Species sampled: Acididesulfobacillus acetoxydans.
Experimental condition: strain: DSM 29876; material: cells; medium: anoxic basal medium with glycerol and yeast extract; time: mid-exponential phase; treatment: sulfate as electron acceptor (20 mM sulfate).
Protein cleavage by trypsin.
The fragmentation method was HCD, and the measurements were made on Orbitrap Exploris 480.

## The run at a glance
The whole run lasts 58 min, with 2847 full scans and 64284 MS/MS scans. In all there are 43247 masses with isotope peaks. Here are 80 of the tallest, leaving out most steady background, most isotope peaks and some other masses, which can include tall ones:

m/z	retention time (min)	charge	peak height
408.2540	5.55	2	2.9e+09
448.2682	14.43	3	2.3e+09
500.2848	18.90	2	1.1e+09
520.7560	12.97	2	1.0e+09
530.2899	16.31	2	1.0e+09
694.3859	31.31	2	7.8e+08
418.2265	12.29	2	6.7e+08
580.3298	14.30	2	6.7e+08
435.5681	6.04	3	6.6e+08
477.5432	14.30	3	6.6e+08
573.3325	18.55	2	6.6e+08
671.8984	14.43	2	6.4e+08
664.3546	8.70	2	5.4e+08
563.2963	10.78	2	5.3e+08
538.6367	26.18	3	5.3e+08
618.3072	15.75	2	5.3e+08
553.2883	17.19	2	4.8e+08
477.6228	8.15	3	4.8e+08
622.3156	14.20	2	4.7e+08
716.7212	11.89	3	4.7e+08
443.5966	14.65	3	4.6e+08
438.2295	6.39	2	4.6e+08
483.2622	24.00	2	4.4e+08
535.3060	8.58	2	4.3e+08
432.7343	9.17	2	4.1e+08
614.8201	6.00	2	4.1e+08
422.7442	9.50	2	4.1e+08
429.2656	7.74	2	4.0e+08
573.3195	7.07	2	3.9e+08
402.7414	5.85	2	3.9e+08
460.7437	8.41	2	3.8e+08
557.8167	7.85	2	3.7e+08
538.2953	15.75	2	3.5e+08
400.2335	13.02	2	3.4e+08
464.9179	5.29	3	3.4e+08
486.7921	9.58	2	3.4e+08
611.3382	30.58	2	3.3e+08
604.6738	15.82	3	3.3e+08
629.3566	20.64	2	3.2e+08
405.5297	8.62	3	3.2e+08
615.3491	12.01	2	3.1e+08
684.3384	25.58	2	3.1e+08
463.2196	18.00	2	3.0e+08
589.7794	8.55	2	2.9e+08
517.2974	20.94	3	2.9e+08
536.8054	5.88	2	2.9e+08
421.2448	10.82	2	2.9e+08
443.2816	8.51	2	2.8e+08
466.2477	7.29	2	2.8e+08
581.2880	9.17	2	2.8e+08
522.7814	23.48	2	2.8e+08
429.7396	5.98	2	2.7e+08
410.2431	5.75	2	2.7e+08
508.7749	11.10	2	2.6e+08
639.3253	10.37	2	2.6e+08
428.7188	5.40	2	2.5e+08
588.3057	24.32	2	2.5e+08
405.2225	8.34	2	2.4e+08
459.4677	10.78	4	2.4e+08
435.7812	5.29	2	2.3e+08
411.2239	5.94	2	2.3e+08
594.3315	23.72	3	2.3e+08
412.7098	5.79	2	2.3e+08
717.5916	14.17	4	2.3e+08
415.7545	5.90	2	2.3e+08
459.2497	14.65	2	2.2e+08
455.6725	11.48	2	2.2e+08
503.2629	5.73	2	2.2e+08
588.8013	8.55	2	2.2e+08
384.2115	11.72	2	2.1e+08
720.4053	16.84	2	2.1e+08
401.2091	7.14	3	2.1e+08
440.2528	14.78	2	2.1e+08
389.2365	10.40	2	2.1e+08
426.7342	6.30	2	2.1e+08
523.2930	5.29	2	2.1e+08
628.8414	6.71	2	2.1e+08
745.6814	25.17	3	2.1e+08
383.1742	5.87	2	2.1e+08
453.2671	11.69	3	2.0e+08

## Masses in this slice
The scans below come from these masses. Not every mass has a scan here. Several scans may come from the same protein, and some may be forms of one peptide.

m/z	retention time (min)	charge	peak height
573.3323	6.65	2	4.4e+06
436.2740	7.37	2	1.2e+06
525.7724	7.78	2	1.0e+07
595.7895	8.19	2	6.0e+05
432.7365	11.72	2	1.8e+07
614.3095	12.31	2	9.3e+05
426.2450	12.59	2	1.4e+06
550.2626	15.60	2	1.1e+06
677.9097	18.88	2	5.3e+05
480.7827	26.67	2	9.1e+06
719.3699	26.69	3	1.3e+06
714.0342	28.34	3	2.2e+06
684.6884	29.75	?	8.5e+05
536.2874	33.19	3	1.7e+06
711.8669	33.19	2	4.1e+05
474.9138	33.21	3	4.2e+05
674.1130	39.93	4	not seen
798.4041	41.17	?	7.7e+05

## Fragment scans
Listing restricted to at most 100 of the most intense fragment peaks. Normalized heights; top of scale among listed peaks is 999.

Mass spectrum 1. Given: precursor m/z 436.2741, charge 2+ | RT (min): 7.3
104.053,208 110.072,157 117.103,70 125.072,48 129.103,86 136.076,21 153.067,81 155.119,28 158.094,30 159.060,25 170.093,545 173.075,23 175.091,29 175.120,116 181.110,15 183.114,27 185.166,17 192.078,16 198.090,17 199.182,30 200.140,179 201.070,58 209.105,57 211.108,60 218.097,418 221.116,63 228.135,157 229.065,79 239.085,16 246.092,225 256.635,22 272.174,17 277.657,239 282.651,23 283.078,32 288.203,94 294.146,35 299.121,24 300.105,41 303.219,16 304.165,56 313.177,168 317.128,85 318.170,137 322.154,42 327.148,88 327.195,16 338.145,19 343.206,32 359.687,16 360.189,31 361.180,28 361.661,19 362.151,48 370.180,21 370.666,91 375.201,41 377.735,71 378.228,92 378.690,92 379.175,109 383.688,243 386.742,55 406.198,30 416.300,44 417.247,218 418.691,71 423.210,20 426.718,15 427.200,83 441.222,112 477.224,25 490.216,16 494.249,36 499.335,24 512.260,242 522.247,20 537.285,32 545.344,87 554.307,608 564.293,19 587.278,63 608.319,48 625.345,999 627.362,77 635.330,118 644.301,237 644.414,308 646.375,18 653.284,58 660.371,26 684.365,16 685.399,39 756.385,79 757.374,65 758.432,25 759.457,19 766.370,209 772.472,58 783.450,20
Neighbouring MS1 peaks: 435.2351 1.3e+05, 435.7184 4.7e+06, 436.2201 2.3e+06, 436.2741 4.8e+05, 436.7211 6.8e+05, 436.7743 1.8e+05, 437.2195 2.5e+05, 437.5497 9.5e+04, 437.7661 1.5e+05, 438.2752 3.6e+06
Interpreted peaks: 158.094: y1-NH3, 175.120: y1, 200.140: a2, 211.108: b2-NH3, 228.135: b2, 288.203: y2, 377.735: y6-H2O++, 378.228: y6-NH3++, 386.742: y6++, 416.300: y3, 545.344: y4, 644.414: y5, 772.472: y6
Best match: VQVEKLR
Confidence in the match: highly likely
Protein: Flagellar Assembly Protein A N-terminal region domain-containing protein (DEACI_0234, A0A8S0WHV0)
Probably mixed in: NMAHERI, 2+, precursor 435.72. Ions: 246.092: b2, 317.128: b3, 417.247: y3, 554.307: y4, 625.345: y5, 756.385: y6

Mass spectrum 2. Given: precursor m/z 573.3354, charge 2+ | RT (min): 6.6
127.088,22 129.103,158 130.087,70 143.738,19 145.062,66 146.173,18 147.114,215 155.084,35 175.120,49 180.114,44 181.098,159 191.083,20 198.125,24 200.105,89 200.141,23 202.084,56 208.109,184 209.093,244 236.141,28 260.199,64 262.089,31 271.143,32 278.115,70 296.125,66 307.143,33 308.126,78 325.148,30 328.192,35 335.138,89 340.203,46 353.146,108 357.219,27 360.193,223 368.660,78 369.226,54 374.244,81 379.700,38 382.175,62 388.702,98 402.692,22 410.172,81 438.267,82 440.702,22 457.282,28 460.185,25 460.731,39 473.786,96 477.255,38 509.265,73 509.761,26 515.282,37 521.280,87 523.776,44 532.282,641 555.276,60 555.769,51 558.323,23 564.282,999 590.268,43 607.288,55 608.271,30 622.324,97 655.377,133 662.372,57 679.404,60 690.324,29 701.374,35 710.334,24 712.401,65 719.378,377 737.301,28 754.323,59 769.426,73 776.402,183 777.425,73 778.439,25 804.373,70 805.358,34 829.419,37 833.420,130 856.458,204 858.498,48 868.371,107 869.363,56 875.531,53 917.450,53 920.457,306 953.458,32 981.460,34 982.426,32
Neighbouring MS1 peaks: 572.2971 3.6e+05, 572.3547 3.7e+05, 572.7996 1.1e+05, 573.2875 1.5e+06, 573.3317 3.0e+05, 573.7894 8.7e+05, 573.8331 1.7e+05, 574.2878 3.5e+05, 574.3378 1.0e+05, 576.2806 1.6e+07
Interpreted peaks: 175.120: y1, 200.105: b2, 271.143: b3, 340.203: y6++, 369.226: y3, 438.267: y8++, 473.786: y9++, 662.372: y6-NH3, 679.404: y6, 858.498: y8-NH3, 875.531: y8
Best match: AQAPVPGRPPR
Confidence in the match: highly likely
Protein: Flagellar Assembly Protein A N-terminal region domain-containing protein (DEACI_0234, A0A8S0WHV0)
Probably mixed in: QPSGGPTM(+15.99)NIK, 2+, precursor 573.29. Ions: 147.114: y1, 260.199: y2, 374.244: y3, 521.280: y4, 622.324: y5, 719.378: y6, 776.402: y7, 833.420: y8, 920.457: y9

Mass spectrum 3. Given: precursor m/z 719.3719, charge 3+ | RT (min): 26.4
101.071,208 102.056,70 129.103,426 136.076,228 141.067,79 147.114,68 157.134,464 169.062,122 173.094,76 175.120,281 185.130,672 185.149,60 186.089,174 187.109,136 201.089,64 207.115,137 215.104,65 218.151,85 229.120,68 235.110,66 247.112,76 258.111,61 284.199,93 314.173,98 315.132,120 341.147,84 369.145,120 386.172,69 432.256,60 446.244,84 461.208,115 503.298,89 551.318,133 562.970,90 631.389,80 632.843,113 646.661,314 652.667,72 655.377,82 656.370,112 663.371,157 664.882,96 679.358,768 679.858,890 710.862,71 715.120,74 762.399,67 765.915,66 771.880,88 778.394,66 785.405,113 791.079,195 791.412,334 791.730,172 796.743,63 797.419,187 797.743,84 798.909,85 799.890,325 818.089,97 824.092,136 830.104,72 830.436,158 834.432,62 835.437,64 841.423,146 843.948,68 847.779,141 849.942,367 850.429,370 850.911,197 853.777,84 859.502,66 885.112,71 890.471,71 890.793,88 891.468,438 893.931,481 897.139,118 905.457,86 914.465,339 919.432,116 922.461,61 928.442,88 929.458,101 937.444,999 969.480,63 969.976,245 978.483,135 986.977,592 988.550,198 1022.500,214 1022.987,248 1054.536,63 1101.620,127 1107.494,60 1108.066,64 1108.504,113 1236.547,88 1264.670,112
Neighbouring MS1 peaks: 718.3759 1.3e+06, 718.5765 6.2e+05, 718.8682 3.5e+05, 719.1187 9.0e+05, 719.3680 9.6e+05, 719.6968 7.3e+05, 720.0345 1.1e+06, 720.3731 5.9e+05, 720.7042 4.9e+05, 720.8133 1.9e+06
Interpreted peaks: 102.056: imm(E), 136.076: imm(Y), 175.120: y1, 187.109: a2, 215.104: b2, 314.173: b3, 446.244: y8++, 461.208: b4, 632.843: y11++, 798.909: y15++, 891.468: y8, 1054.536: y9, 1264.670: y11
Best match: DVVM(+15.99)VGSSTPLYPEAFKGSR
Confidence in the match: highly likely
Protein: Heavy-metal chelation domain protein (DEACI_4112, A0A8S0WAA8)

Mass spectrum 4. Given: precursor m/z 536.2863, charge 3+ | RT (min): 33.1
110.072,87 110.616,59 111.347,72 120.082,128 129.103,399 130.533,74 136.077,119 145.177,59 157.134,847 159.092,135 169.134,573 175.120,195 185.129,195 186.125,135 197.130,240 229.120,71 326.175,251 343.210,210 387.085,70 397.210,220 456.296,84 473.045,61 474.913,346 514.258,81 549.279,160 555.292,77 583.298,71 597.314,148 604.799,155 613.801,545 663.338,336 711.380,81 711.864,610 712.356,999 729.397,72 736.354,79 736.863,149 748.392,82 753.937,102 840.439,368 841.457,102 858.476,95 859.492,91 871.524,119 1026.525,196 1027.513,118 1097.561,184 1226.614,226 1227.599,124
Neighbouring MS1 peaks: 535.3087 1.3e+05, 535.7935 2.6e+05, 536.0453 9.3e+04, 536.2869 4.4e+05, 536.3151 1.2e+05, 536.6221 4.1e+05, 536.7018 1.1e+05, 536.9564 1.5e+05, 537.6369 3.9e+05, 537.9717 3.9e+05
Interpreted peaks: 120.082: imm(F), 157.134: a2, 159.092: imm(W), 169.134: internal-PV-CO, 175.120: y1, 185.129: b2, 197.130: internal-PV, 229.120: internal-VE, 326.175: internal-PVE, 397.210: internal-PVEA, 474.913: y11+++, 549.279: y8++, 597.314: y4, 604.799: y9-H2O++, 613.801: y9++, 663.338: y10++, 711.380: internal-PVEAWK, 711.864: y11++, 840.439: y6, 1026.525: y7, 1097.561: y8, 1226.614: y9
Best match: AIPVEAWKDFQFR
Confidence in the match: almost certain
Protein: Flagellar Assembly Protein A N-terminal region domain-containing protein (DEACI_0234, A0A8S0WHV0)

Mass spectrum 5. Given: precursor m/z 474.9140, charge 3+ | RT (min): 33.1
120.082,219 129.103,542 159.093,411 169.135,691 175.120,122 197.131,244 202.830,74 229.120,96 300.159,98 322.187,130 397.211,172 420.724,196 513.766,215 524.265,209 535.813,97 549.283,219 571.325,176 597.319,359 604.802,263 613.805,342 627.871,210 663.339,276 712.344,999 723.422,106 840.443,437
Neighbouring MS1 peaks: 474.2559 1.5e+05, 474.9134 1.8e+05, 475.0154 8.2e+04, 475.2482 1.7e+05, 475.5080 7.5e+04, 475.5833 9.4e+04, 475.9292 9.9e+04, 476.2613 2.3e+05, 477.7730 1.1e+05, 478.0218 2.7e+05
Against scan 4, this peptide measures about 184.12 Da lighter. The two peak together, so the shorter may have broken off the longer in the ion source. Shared peaks include scan 4's y1, y4, y6, y8++, y9++ and y10++.
Interpreted peaks: 120.082: imm(F), 159.093: imm(W), 169.135: a2, 175.120: y1, 197.131: b2, 229.120: internal-VE, 300.159: internal-VEA, 322.187: y2, 397.211: b4, 420.724: y6++, 513.766: y7++, 549.283: y8++, 597.319: y4, 604.802: y9-H2O++, 613.805: y9++, 663.339: y10++, 712.344: y5, 840.443: y6
Best match: PVEAWKDFQFR
Confidence in the match: almost certain
Protein: Flagellar Assembly Protein A N-terminal region domain-containing protein (DEACI_0234, A0A8S0WHV0)

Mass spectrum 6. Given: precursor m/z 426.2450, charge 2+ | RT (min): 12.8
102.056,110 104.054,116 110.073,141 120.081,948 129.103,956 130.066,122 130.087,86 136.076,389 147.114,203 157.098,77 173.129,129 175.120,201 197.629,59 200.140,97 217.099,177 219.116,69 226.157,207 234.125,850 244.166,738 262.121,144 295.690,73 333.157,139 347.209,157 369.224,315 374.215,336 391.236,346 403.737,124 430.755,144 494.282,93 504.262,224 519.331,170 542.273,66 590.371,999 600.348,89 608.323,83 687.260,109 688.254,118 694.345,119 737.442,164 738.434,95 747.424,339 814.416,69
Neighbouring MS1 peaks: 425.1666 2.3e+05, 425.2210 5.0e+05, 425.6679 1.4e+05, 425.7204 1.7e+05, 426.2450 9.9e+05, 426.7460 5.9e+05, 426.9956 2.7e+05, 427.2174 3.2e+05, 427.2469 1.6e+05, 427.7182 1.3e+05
Interpreted peaks: 120.081: imm(F), 129.103: y1-H2O, 130.087: y1-NH3, 147.114: y1, 200.140: internal-AK, 219.116: internal-FA, 226.157: y2-H2O, 234.125: a2, 244.166: y2, 262.121: b2, 295.690: y5++, 333.157: b3, 347.209: internal-FAK, 369.224: y6++, 374.215: y3-NH3, 391.236: y3, 494.282: internal-FAKF, 519.331: y4, 590.371: y5, 608.323: b5, 737.442: y6
Best match: NFAKFPK
Confidence in the match: almost certain
Protein: Flagellar Assembly Protein A N-terminal region domain-containing protein (DEACI_0234, A0A8S0WHV0)

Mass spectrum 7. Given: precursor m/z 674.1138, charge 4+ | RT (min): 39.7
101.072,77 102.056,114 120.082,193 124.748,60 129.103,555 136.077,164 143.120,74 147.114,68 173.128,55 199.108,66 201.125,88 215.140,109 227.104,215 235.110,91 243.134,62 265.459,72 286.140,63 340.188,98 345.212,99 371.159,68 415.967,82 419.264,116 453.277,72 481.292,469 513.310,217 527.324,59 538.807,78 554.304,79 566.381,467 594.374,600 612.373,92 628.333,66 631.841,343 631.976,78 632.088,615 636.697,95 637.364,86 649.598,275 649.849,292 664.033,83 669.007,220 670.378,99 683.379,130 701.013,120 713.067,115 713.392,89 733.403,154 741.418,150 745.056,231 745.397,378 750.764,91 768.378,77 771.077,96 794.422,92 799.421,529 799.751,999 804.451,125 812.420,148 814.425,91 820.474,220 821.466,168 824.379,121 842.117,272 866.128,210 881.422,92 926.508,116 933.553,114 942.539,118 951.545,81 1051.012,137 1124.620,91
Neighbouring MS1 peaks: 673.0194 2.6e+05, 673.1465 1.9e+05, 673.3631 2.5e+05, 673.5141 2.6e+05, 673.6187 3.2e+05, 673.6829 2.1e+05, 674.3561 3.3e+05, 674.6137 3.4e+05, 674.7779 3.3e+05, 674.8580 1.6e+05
Interpreted peaks: -
Best match: unidentified

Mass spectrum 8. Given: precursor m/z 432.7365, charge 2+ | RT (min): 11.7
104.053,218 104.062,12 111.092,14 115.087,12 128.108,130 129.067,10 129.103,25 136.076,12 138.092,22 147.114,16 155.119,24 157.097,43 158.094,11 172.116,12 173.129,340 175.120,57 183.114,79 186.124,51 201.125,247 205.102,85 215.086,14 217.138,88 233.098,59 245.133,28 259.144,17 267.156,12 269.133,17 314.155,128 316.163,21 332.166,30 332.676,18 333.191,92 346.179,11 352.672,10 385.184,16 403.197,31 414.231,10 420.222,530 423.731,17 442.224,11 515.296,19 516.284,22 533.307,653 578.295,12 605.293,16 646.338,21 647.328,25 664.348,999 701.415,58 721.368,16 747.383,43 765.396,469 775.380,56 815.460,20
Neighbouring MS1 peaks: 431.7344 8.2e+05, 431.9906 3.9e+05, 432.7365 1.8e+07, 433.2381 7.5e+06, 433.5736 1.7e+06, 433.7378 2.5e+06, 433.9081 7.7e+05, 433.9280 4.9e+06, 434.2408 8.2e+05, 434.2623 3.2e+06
Interpreted peaks: 104.053: imm(M), 158.094: y1-NH3, 173.129: a2, 175.120: y1, 183.114: b2-H2O, 201.125: b2, 205.102: internal-TM-CO, 215.086: internal-TM-H2O, 217.138: internal-ML-CO, 233.098: internal-TM, 245.133: internal-ML, 259.144: y2-NH3, 267.156: y5++, 314.155: b3-H2O, 316.163: y3-NH3, 332.166: b3, 332.676: y6++, 333.191: y3, 346.179: internal-TML, 403.197: y4-NH3, 420.222: y4, 423.731: parent-H2O++, 515.296: y5-H2O, 516.284: y5-NH3, 533.307: y5, 646.338: y6-H2O, 647.328: y6-NH3, 664.348: y6, 747.383: y7-H2O, 765.396: y7
Best match: VTMLSGTR
Confidence in the match: almost certain
Protein: Heavy-metal chelation domain protein (DEACI_4112, A0A8S0WAA8)

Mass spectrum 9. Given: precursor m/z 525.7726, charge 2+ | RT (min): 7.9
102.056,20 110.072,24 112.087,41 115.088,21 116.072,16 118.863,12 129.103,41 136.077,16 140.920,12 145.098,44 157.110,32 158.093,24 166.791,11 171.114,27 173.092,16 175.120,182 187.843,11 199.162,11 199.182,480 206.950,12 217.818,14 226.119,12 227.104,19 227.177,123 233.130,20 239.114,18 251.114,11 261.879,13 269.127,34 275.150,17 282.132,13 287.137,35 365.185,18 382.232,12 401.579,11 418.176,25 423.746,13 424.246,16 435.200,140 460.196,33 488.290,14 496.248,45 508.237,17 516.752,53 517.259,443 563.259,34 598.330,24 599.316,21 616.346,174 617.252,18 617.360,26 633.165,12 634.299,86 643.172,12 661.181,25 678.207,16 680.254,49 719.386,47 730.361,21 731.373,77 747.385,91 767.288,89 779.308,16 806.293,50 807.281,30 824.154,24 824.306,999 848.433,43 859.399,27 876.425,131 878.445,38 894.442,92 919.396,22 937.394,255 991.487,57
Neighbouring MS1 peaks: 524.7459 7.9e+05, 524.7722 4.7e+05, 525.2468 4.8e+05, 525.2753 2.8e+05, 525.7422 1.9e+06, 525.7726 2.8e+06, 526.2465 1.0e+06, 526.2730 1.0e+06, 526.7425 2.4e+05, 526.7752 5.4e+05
Interpreted peaks: 102.056: imm(E), 112.087: imm(R-NH3), 136.077: imm(Y), 157.110: y1-H2O, 158.093: y1-NH3, 175.120: y1, 282.132: b4++, 287.137: y2-NH3, 365.185: b6-H2O++, 418.176: b3-NH3, 435.200: b3, 488.290: y4, 517.259: parent-NH3++, 563.259: b4, 598.330: y5-H2O, 599.316: y5-NH3, 616.346: y5, 634.299: b5, 719.386: a6, 730.361: b6-NH3, 731.373: y6, 747.385: b6, 848.433: a7, 859.399: b7-NH3, 876.425: b7, 894.442: y7
Best match: RYDQAIER
Confidence in the match: almost certain
Protein: Glucosamine-6-phosphate deaminase (nagB, A0A8S0W452)

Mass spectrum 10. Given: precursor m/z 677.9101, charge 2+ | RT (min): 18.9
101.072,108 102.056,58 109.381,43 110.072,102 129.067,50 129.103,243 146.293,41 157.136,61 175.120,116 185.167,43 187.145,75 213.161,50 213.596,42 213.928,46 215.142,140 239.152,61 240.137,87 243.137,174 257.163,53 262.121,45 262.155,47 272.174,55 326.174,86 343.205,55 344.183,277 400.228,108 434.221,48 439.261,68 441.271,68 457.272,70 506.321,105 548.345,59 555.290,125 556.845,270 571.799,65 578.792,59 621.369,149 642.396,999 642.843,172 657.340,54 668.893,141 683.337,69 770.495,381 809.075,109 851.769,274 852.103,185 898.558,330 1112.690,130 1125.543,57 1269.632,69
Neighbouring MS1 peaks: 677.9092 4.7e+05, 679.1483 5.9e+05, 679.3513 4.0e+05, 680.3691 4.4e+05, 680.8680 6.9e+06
Interpreted peaks: 101.072: imm(Q), 102.056: imm(E), 175.120: y1, 215.142: a2, 243.137: b2, 257.163: internal-QK, 262.155: y2, 326.174: b3-H2O, 344.183: b3, 439.261: b4-H2O, 441.271: y8-NH3++, 457.272: b4, 506.321: y9++, 556.845: y10++, 621.369: y11++, 642.396: y6, 668.893: parent-H2O++, 770.495: y7, 898.558: y8, 1112.690: y10
Best match: LETLQKPGLLSR
Confidence in the match: almost certain
Protein: Flagellar Assembly Protein A N-terminal region domain-containing protein (DEACI_0234, A0A8S0WHV0)

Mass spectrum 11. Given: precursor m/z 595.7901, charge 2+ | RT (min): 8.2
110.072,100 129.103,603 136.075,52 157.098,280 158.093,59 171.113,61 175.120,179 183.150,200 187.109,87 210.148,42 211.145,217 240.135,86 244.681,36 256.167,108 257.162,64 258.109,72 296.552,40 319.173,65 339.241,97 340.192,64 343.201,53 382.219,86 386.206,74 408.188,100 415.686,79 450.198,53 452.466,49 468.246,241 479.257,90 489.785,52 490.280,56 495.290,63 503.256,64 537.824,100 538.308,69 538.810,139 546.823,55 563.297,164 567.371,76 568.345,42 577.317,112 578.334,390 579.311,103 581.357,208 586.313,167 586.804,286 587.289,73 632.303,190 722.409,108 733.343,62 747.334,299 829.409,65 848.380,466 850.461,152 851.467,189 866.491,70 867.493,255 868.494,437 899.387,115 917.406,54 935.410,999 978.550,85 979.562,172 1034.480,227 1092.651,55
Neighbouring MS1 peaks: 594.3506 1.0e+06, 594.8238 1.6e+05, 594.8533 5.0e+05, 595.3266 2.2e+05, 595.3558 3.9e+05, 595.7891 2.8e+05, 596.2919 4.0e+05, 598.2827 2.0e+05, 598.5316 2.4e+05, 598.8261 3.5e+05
Interpreted peaks: 129.103: a2, 157.098: b2, 158.093: y1-NH3, 175.120: y1, 256.167: b3, 343.201: b4, 415.686: y7-H2O++, 503.256: y4, 632.303: y5, 747.334: y6, 848.380: y7, 917.406: y8-H2O, 935.410: y8, 1034.480: y9
Best match: GVVSTDEEQAR
Confidence in the match: almost certain
Protein: Uncharacterized protein (DEACI_1521, A0A8S0W3E3)

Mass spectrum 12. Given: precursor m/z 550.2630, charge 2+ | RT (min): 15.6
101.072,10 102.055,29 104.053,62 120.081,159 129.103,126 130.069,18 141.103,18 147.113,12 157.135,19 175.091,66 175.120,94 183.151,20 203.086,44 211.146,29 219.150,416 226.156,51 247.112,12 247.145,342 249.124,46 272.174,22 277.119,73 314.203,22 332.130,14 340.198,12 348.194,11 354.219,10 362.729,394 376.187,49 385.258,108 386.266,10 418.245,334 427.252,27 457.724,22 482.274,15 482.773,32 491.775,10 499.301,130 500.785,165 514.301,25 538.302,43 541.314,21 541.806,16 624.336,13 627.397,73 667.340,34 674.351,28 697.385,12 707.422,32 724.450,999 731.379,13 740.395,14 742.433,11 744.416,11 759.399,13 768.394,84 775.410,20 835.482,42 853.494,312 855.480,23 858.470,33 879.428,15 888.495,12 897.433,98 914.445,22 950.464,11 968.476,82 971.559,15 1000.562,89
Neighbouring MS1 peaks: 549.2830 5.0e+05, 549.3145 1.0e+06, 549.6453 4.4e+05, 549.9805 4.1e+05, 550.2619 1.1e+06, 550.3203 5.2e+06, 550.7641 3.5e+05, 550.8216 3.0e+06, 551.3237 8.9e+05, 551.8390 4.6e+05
Interpreted peaks: 102.055: imm(E), 104.053: imm(M), 175.091: a2, 175.120: y1, 203.086: b2, 332.130: b3, 376.187: y6-NH3++, 538.302: y4, 667.340: y5, 768.394: y6, 879.428: y7-H2O, 897.433: y7, 950.464: y8-H2O, 968.476: y8
Best match: MAETESYLR
Confidence in the match: highly likely
Protein: Flagellar Assembly Protein A N-terminal region domain-containing protein (DEACI_0234, A0A8S0WHV0)
Probably mixed in: VFEPKNPLR, 2+, precursor 550.32. Ions: 247.145: b2, 385.258: y3, 499.301: y4, 627.397: y5, 724.450: y6, 853.494: y7, 1000.562: y8

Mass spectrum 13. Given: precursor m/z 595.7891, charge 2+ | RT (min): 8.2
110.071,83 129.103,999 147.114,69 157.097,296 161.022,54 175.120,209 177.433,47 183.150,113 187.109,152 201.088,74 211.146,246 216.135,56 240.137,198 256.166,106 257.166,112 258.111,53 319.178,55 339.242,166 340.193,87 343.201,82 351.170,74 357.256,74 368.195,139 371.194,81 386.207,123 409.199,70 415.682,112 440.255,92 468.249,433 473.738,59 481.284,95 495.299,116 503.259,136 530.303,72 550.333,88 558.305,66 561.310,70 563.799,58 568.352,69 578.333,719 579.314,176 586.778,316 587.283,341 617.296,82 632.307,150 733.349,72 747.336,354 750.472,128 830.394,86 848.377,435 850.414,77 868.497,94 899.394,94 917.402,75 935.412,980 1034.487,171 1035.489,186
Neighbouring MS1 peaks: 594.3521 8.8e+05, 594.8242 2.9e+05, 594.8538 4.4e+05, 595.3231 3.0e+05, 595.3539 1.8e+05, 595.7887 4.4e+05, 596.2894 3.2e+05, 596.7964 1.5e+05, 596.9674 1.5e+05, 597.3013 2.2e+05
Same precursor as scan 11 and at about the same time. Shared peaks include scan 11's b4, y1, y4, y5, y6, y7, y8 and y9.
Interpreted peaks: 129.103: a2, 157.097: b2, 175.120: y1, 187.109: internal-VS, 256.166: b3, 258.111: internal-EQ, 343.201: b4, 415.682: y7-H2O++, 503.259: y4, 586.778: parent-H2O++, 587.283: parent-NH3++, 632.307: y5, 747.336: y6, 848.377: y7, 917.402: y8-H2O, 935.412: y8, 1034.487: y9, 1035.489: y9 iso1
Best match: GVVSTDEEQAR
Confidence in the match: almost certain
Protein: Uncharacterized protein (DEACI_1521, A0A8S0W3E3)

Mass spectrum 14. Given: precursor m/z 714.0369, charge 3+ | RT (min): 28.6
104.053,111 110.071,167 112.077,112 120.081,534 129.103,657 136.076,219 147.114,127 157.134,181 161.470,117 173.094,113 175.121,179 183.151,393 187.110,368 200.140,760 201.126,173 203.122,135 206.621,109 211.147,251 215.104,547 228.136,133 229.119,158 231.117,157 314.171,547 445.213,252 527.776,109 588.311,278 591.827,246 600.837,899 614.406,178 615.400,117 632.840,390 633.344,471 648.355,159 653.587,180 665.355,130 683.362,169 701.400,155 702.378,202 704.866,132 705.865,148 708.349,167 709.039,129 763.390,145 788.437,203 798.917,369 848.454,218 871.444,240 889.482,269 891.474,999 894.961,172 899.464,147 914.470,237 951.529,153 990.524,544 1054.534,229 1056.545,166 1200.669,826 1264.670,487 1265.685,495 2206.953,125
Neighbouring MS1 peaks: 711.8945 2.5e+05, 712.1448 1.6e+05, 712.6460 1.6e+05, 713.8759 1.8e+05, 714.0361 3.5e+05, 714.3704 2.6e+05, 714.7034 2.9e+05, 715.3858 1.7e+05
Against scan 3, the neutral mass is about 16.01 Da lighter. The peaks in common include scan 3's b2, b3, y1, y8, y9, y11, y11++ and y15++. Moved by the same mass: that scan's b4 to 445.213.
Interpreted peaks: 104.053: imm(M), 120.081: imm(F), 136.076: imm(Y), 175.121: y1, 187.110: a2, 215.104: b2, 314.171: b3, 445.213: b4, 527.776: y9++, 632.840: y11++, 633.344: y11++ iso1, 648.355: y6-NH3, 683.362: y12++, 708.349: parent-NH3+++, 798.917: y15++, 848.454: y16++, 891.474: y8, 1054.534: y9, 1264.670: y11, 1265.685: y11 iso1
Best match: DVVMVGSSTPLYPEAFKGSR
Confidence in the match: highly likely
Protein: Heavy-metal chelation domain protein (DEACI_4112, A0A8S0WAA8)

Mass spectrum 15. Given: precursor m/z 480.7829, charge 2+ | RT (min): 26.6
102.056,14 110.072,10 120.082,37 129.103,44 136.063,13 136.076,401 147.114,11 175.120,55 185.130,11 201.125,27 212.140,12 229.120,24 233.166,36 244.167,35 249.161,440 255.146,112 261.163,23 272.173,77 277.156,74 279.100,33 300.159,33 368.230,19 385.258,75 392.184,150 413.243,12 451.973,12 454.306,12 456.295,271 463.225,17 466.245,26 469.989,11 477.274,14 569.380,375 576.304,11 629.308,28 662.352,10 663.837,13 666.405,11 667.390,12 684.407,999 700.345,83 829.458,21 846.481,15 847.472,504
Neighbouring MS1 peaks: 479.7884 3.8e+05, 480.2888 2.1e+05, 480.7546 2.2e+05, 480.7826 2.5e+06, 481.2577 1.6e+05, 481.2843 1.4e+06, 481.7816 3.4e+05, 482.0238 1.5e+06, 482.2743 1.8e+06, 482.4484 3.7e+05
Interpreted peaks: 136.076: imm(Y), 175.120: y1, 185.130: internal-LA, 201.125: internal-DL-CO, 229.120: internal-DL, 249.161: a2, 255.146: y2-NH3, 272.173: y2, 277.156: b2, 279.100: internal-YD, 300.159: internal-DLA, 368.230: y3-NH3, 385.258: y3, 392.184: b3, 413.243: internal-DLAL, 456.295: y4, 463.225: internal-YDLA, 569.380: y5, 576.304: b5, 684.407: y6, 829.458: y7-H2O, 847.472: y7
Best match: IYDLALPR
Confidence in the match: almost certain
Protein: Heavy-metal chelation domain protein (DEACI_4112, A0A8S0WAA8)

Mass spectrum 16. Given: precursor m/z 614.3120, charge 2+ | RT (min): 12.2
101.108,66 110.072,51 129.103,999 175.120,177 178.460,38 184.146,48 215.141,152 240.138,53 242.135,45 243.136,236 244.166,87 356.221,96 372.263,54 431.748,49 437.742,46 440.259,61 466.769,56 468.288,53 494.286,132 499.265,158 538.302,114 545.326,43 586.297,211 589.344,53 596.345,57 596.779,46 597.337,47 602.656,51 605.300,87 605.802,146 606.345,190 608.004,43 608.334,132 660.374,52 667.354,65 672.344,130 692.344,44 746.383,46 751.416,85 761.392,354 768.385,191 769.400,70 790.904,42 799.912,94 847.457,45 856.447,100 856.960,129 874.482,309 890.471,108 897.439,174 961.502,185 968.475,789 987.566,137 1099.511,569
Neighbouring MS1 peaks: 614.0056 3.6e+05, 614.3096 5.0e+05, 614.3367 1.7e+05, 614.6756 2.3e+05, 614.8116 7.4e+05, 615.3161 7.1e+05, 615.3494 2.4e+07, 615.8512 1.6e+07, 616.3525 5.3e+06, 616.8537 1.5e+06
Compared with scan 12, this peptide measures about 128.10 Da heavier. The peaks in common include that scan's y1, y4, y5, y6, y7 and y8.
Interpreted peaks: 101.108: a1, 175.120: y1, 242.135: b2-H2O, 538.302: y4, 605.300: parent-H2O++, 605.802: parent-NH3++, 667.354: y5, 768.385: y6, 897.439: y7, 968.475: y8, 1099.511: y9
Best match: KMAETESYLR
Confidence in the match: almost certain
Protein: Flagellar Assembly Protein A N-terminal region domain-containing protein (DEACI_0234, A0A8S0WHV0)

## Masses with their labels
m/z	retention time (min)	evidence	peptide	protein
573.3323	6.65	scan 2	AQAPVPGRPPR	Flagellar Assembly Protein A N-terminal region domain-containing protein (A0A8S0WHV0)
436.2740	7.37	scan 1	VQVEKLR	Flagellar Assembly Protein A N-terminal region domain-containing protein (A0A8S0WHV0)
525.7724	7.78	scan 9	RYDQAIER	nagB
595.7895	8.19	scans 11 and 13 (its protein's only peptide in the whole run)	GVVSTDEEQAR	Uncharacterized protein (A0A8S0W3E3) (rests on one peptide)
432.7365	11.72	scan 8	VTMLSGTR	Heavy-metal chelation domain protein (A0A8S0WAA8)
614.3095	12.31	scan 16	KMAETESYLR	Flagellar Assembly Protein A N-terminal region domain-containing protein (A0A8S0WHV0)
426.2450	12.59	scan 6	NFAKFPK	Flagellar Assembly Protein A N-terminal region domain-containing protein (A0A8S0WHV0)
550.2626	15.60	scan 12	MAETESYLR	Flagellar Assembly Protein A N-terminal region domain-containing protein (A0A8S0WHV0)
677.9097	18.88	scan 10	LETLQKPGLLSR	Flagellar Assembly Protein A N-terminal region domain-containing protein (A0A8S0WHV0)
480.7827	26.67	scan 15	IYDLALPR	Heavy-metal chelation domain protein (A0A8S0WAA8)
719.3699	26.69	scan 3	DVVM(+15.99)VGSSTPLYPEAFKGSR	Heavy-metal chelation domain protein (A0A8S0WAA8)
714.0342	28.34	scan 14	DVVMVGSSTPLYPEAFKGSR	Heavy-metal chelation domain protein (A0A8S0WAA8)
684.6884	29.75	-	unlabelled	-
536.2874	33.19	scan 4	AIPVEAWKDFQFR	Flagellar Assembly Protein A N-terminal region domain-containing protein (A0A8S0WHV0)
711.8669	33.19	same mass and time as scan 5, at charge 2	PVEAWKDFQFR	Flagellar Assembly Protein A N-terminal region domain-containing protein (A0A8S0WHV0)
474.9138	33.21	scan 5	PVEAWKDFQFR	Flagellar Assembly Protein A N-terminal region domain-containing protein (A0A8S0WHV0)
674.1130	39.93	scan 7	unlabelled	-
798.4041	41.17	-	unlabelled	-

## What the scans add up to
- Scans 1, 2, 4, 5, 6, 10, 12 and 16: 8 peptides of Flagellar Assembly Protein A N-terminal region domain-containing protein (DEACI_0234, A0A8S0WHV0). These scans cover residues 31-42, 244-254, 308-320, 476-492 and 661-667 of its 687 residues.
- Scans 3, 8, 14 and 15: 3 peptides of Heavy-metal chelation domain protein (DEACI_4112, A0A8S0WAA8). These scans cover residues 6-13 and 194-221 of its 267 residues.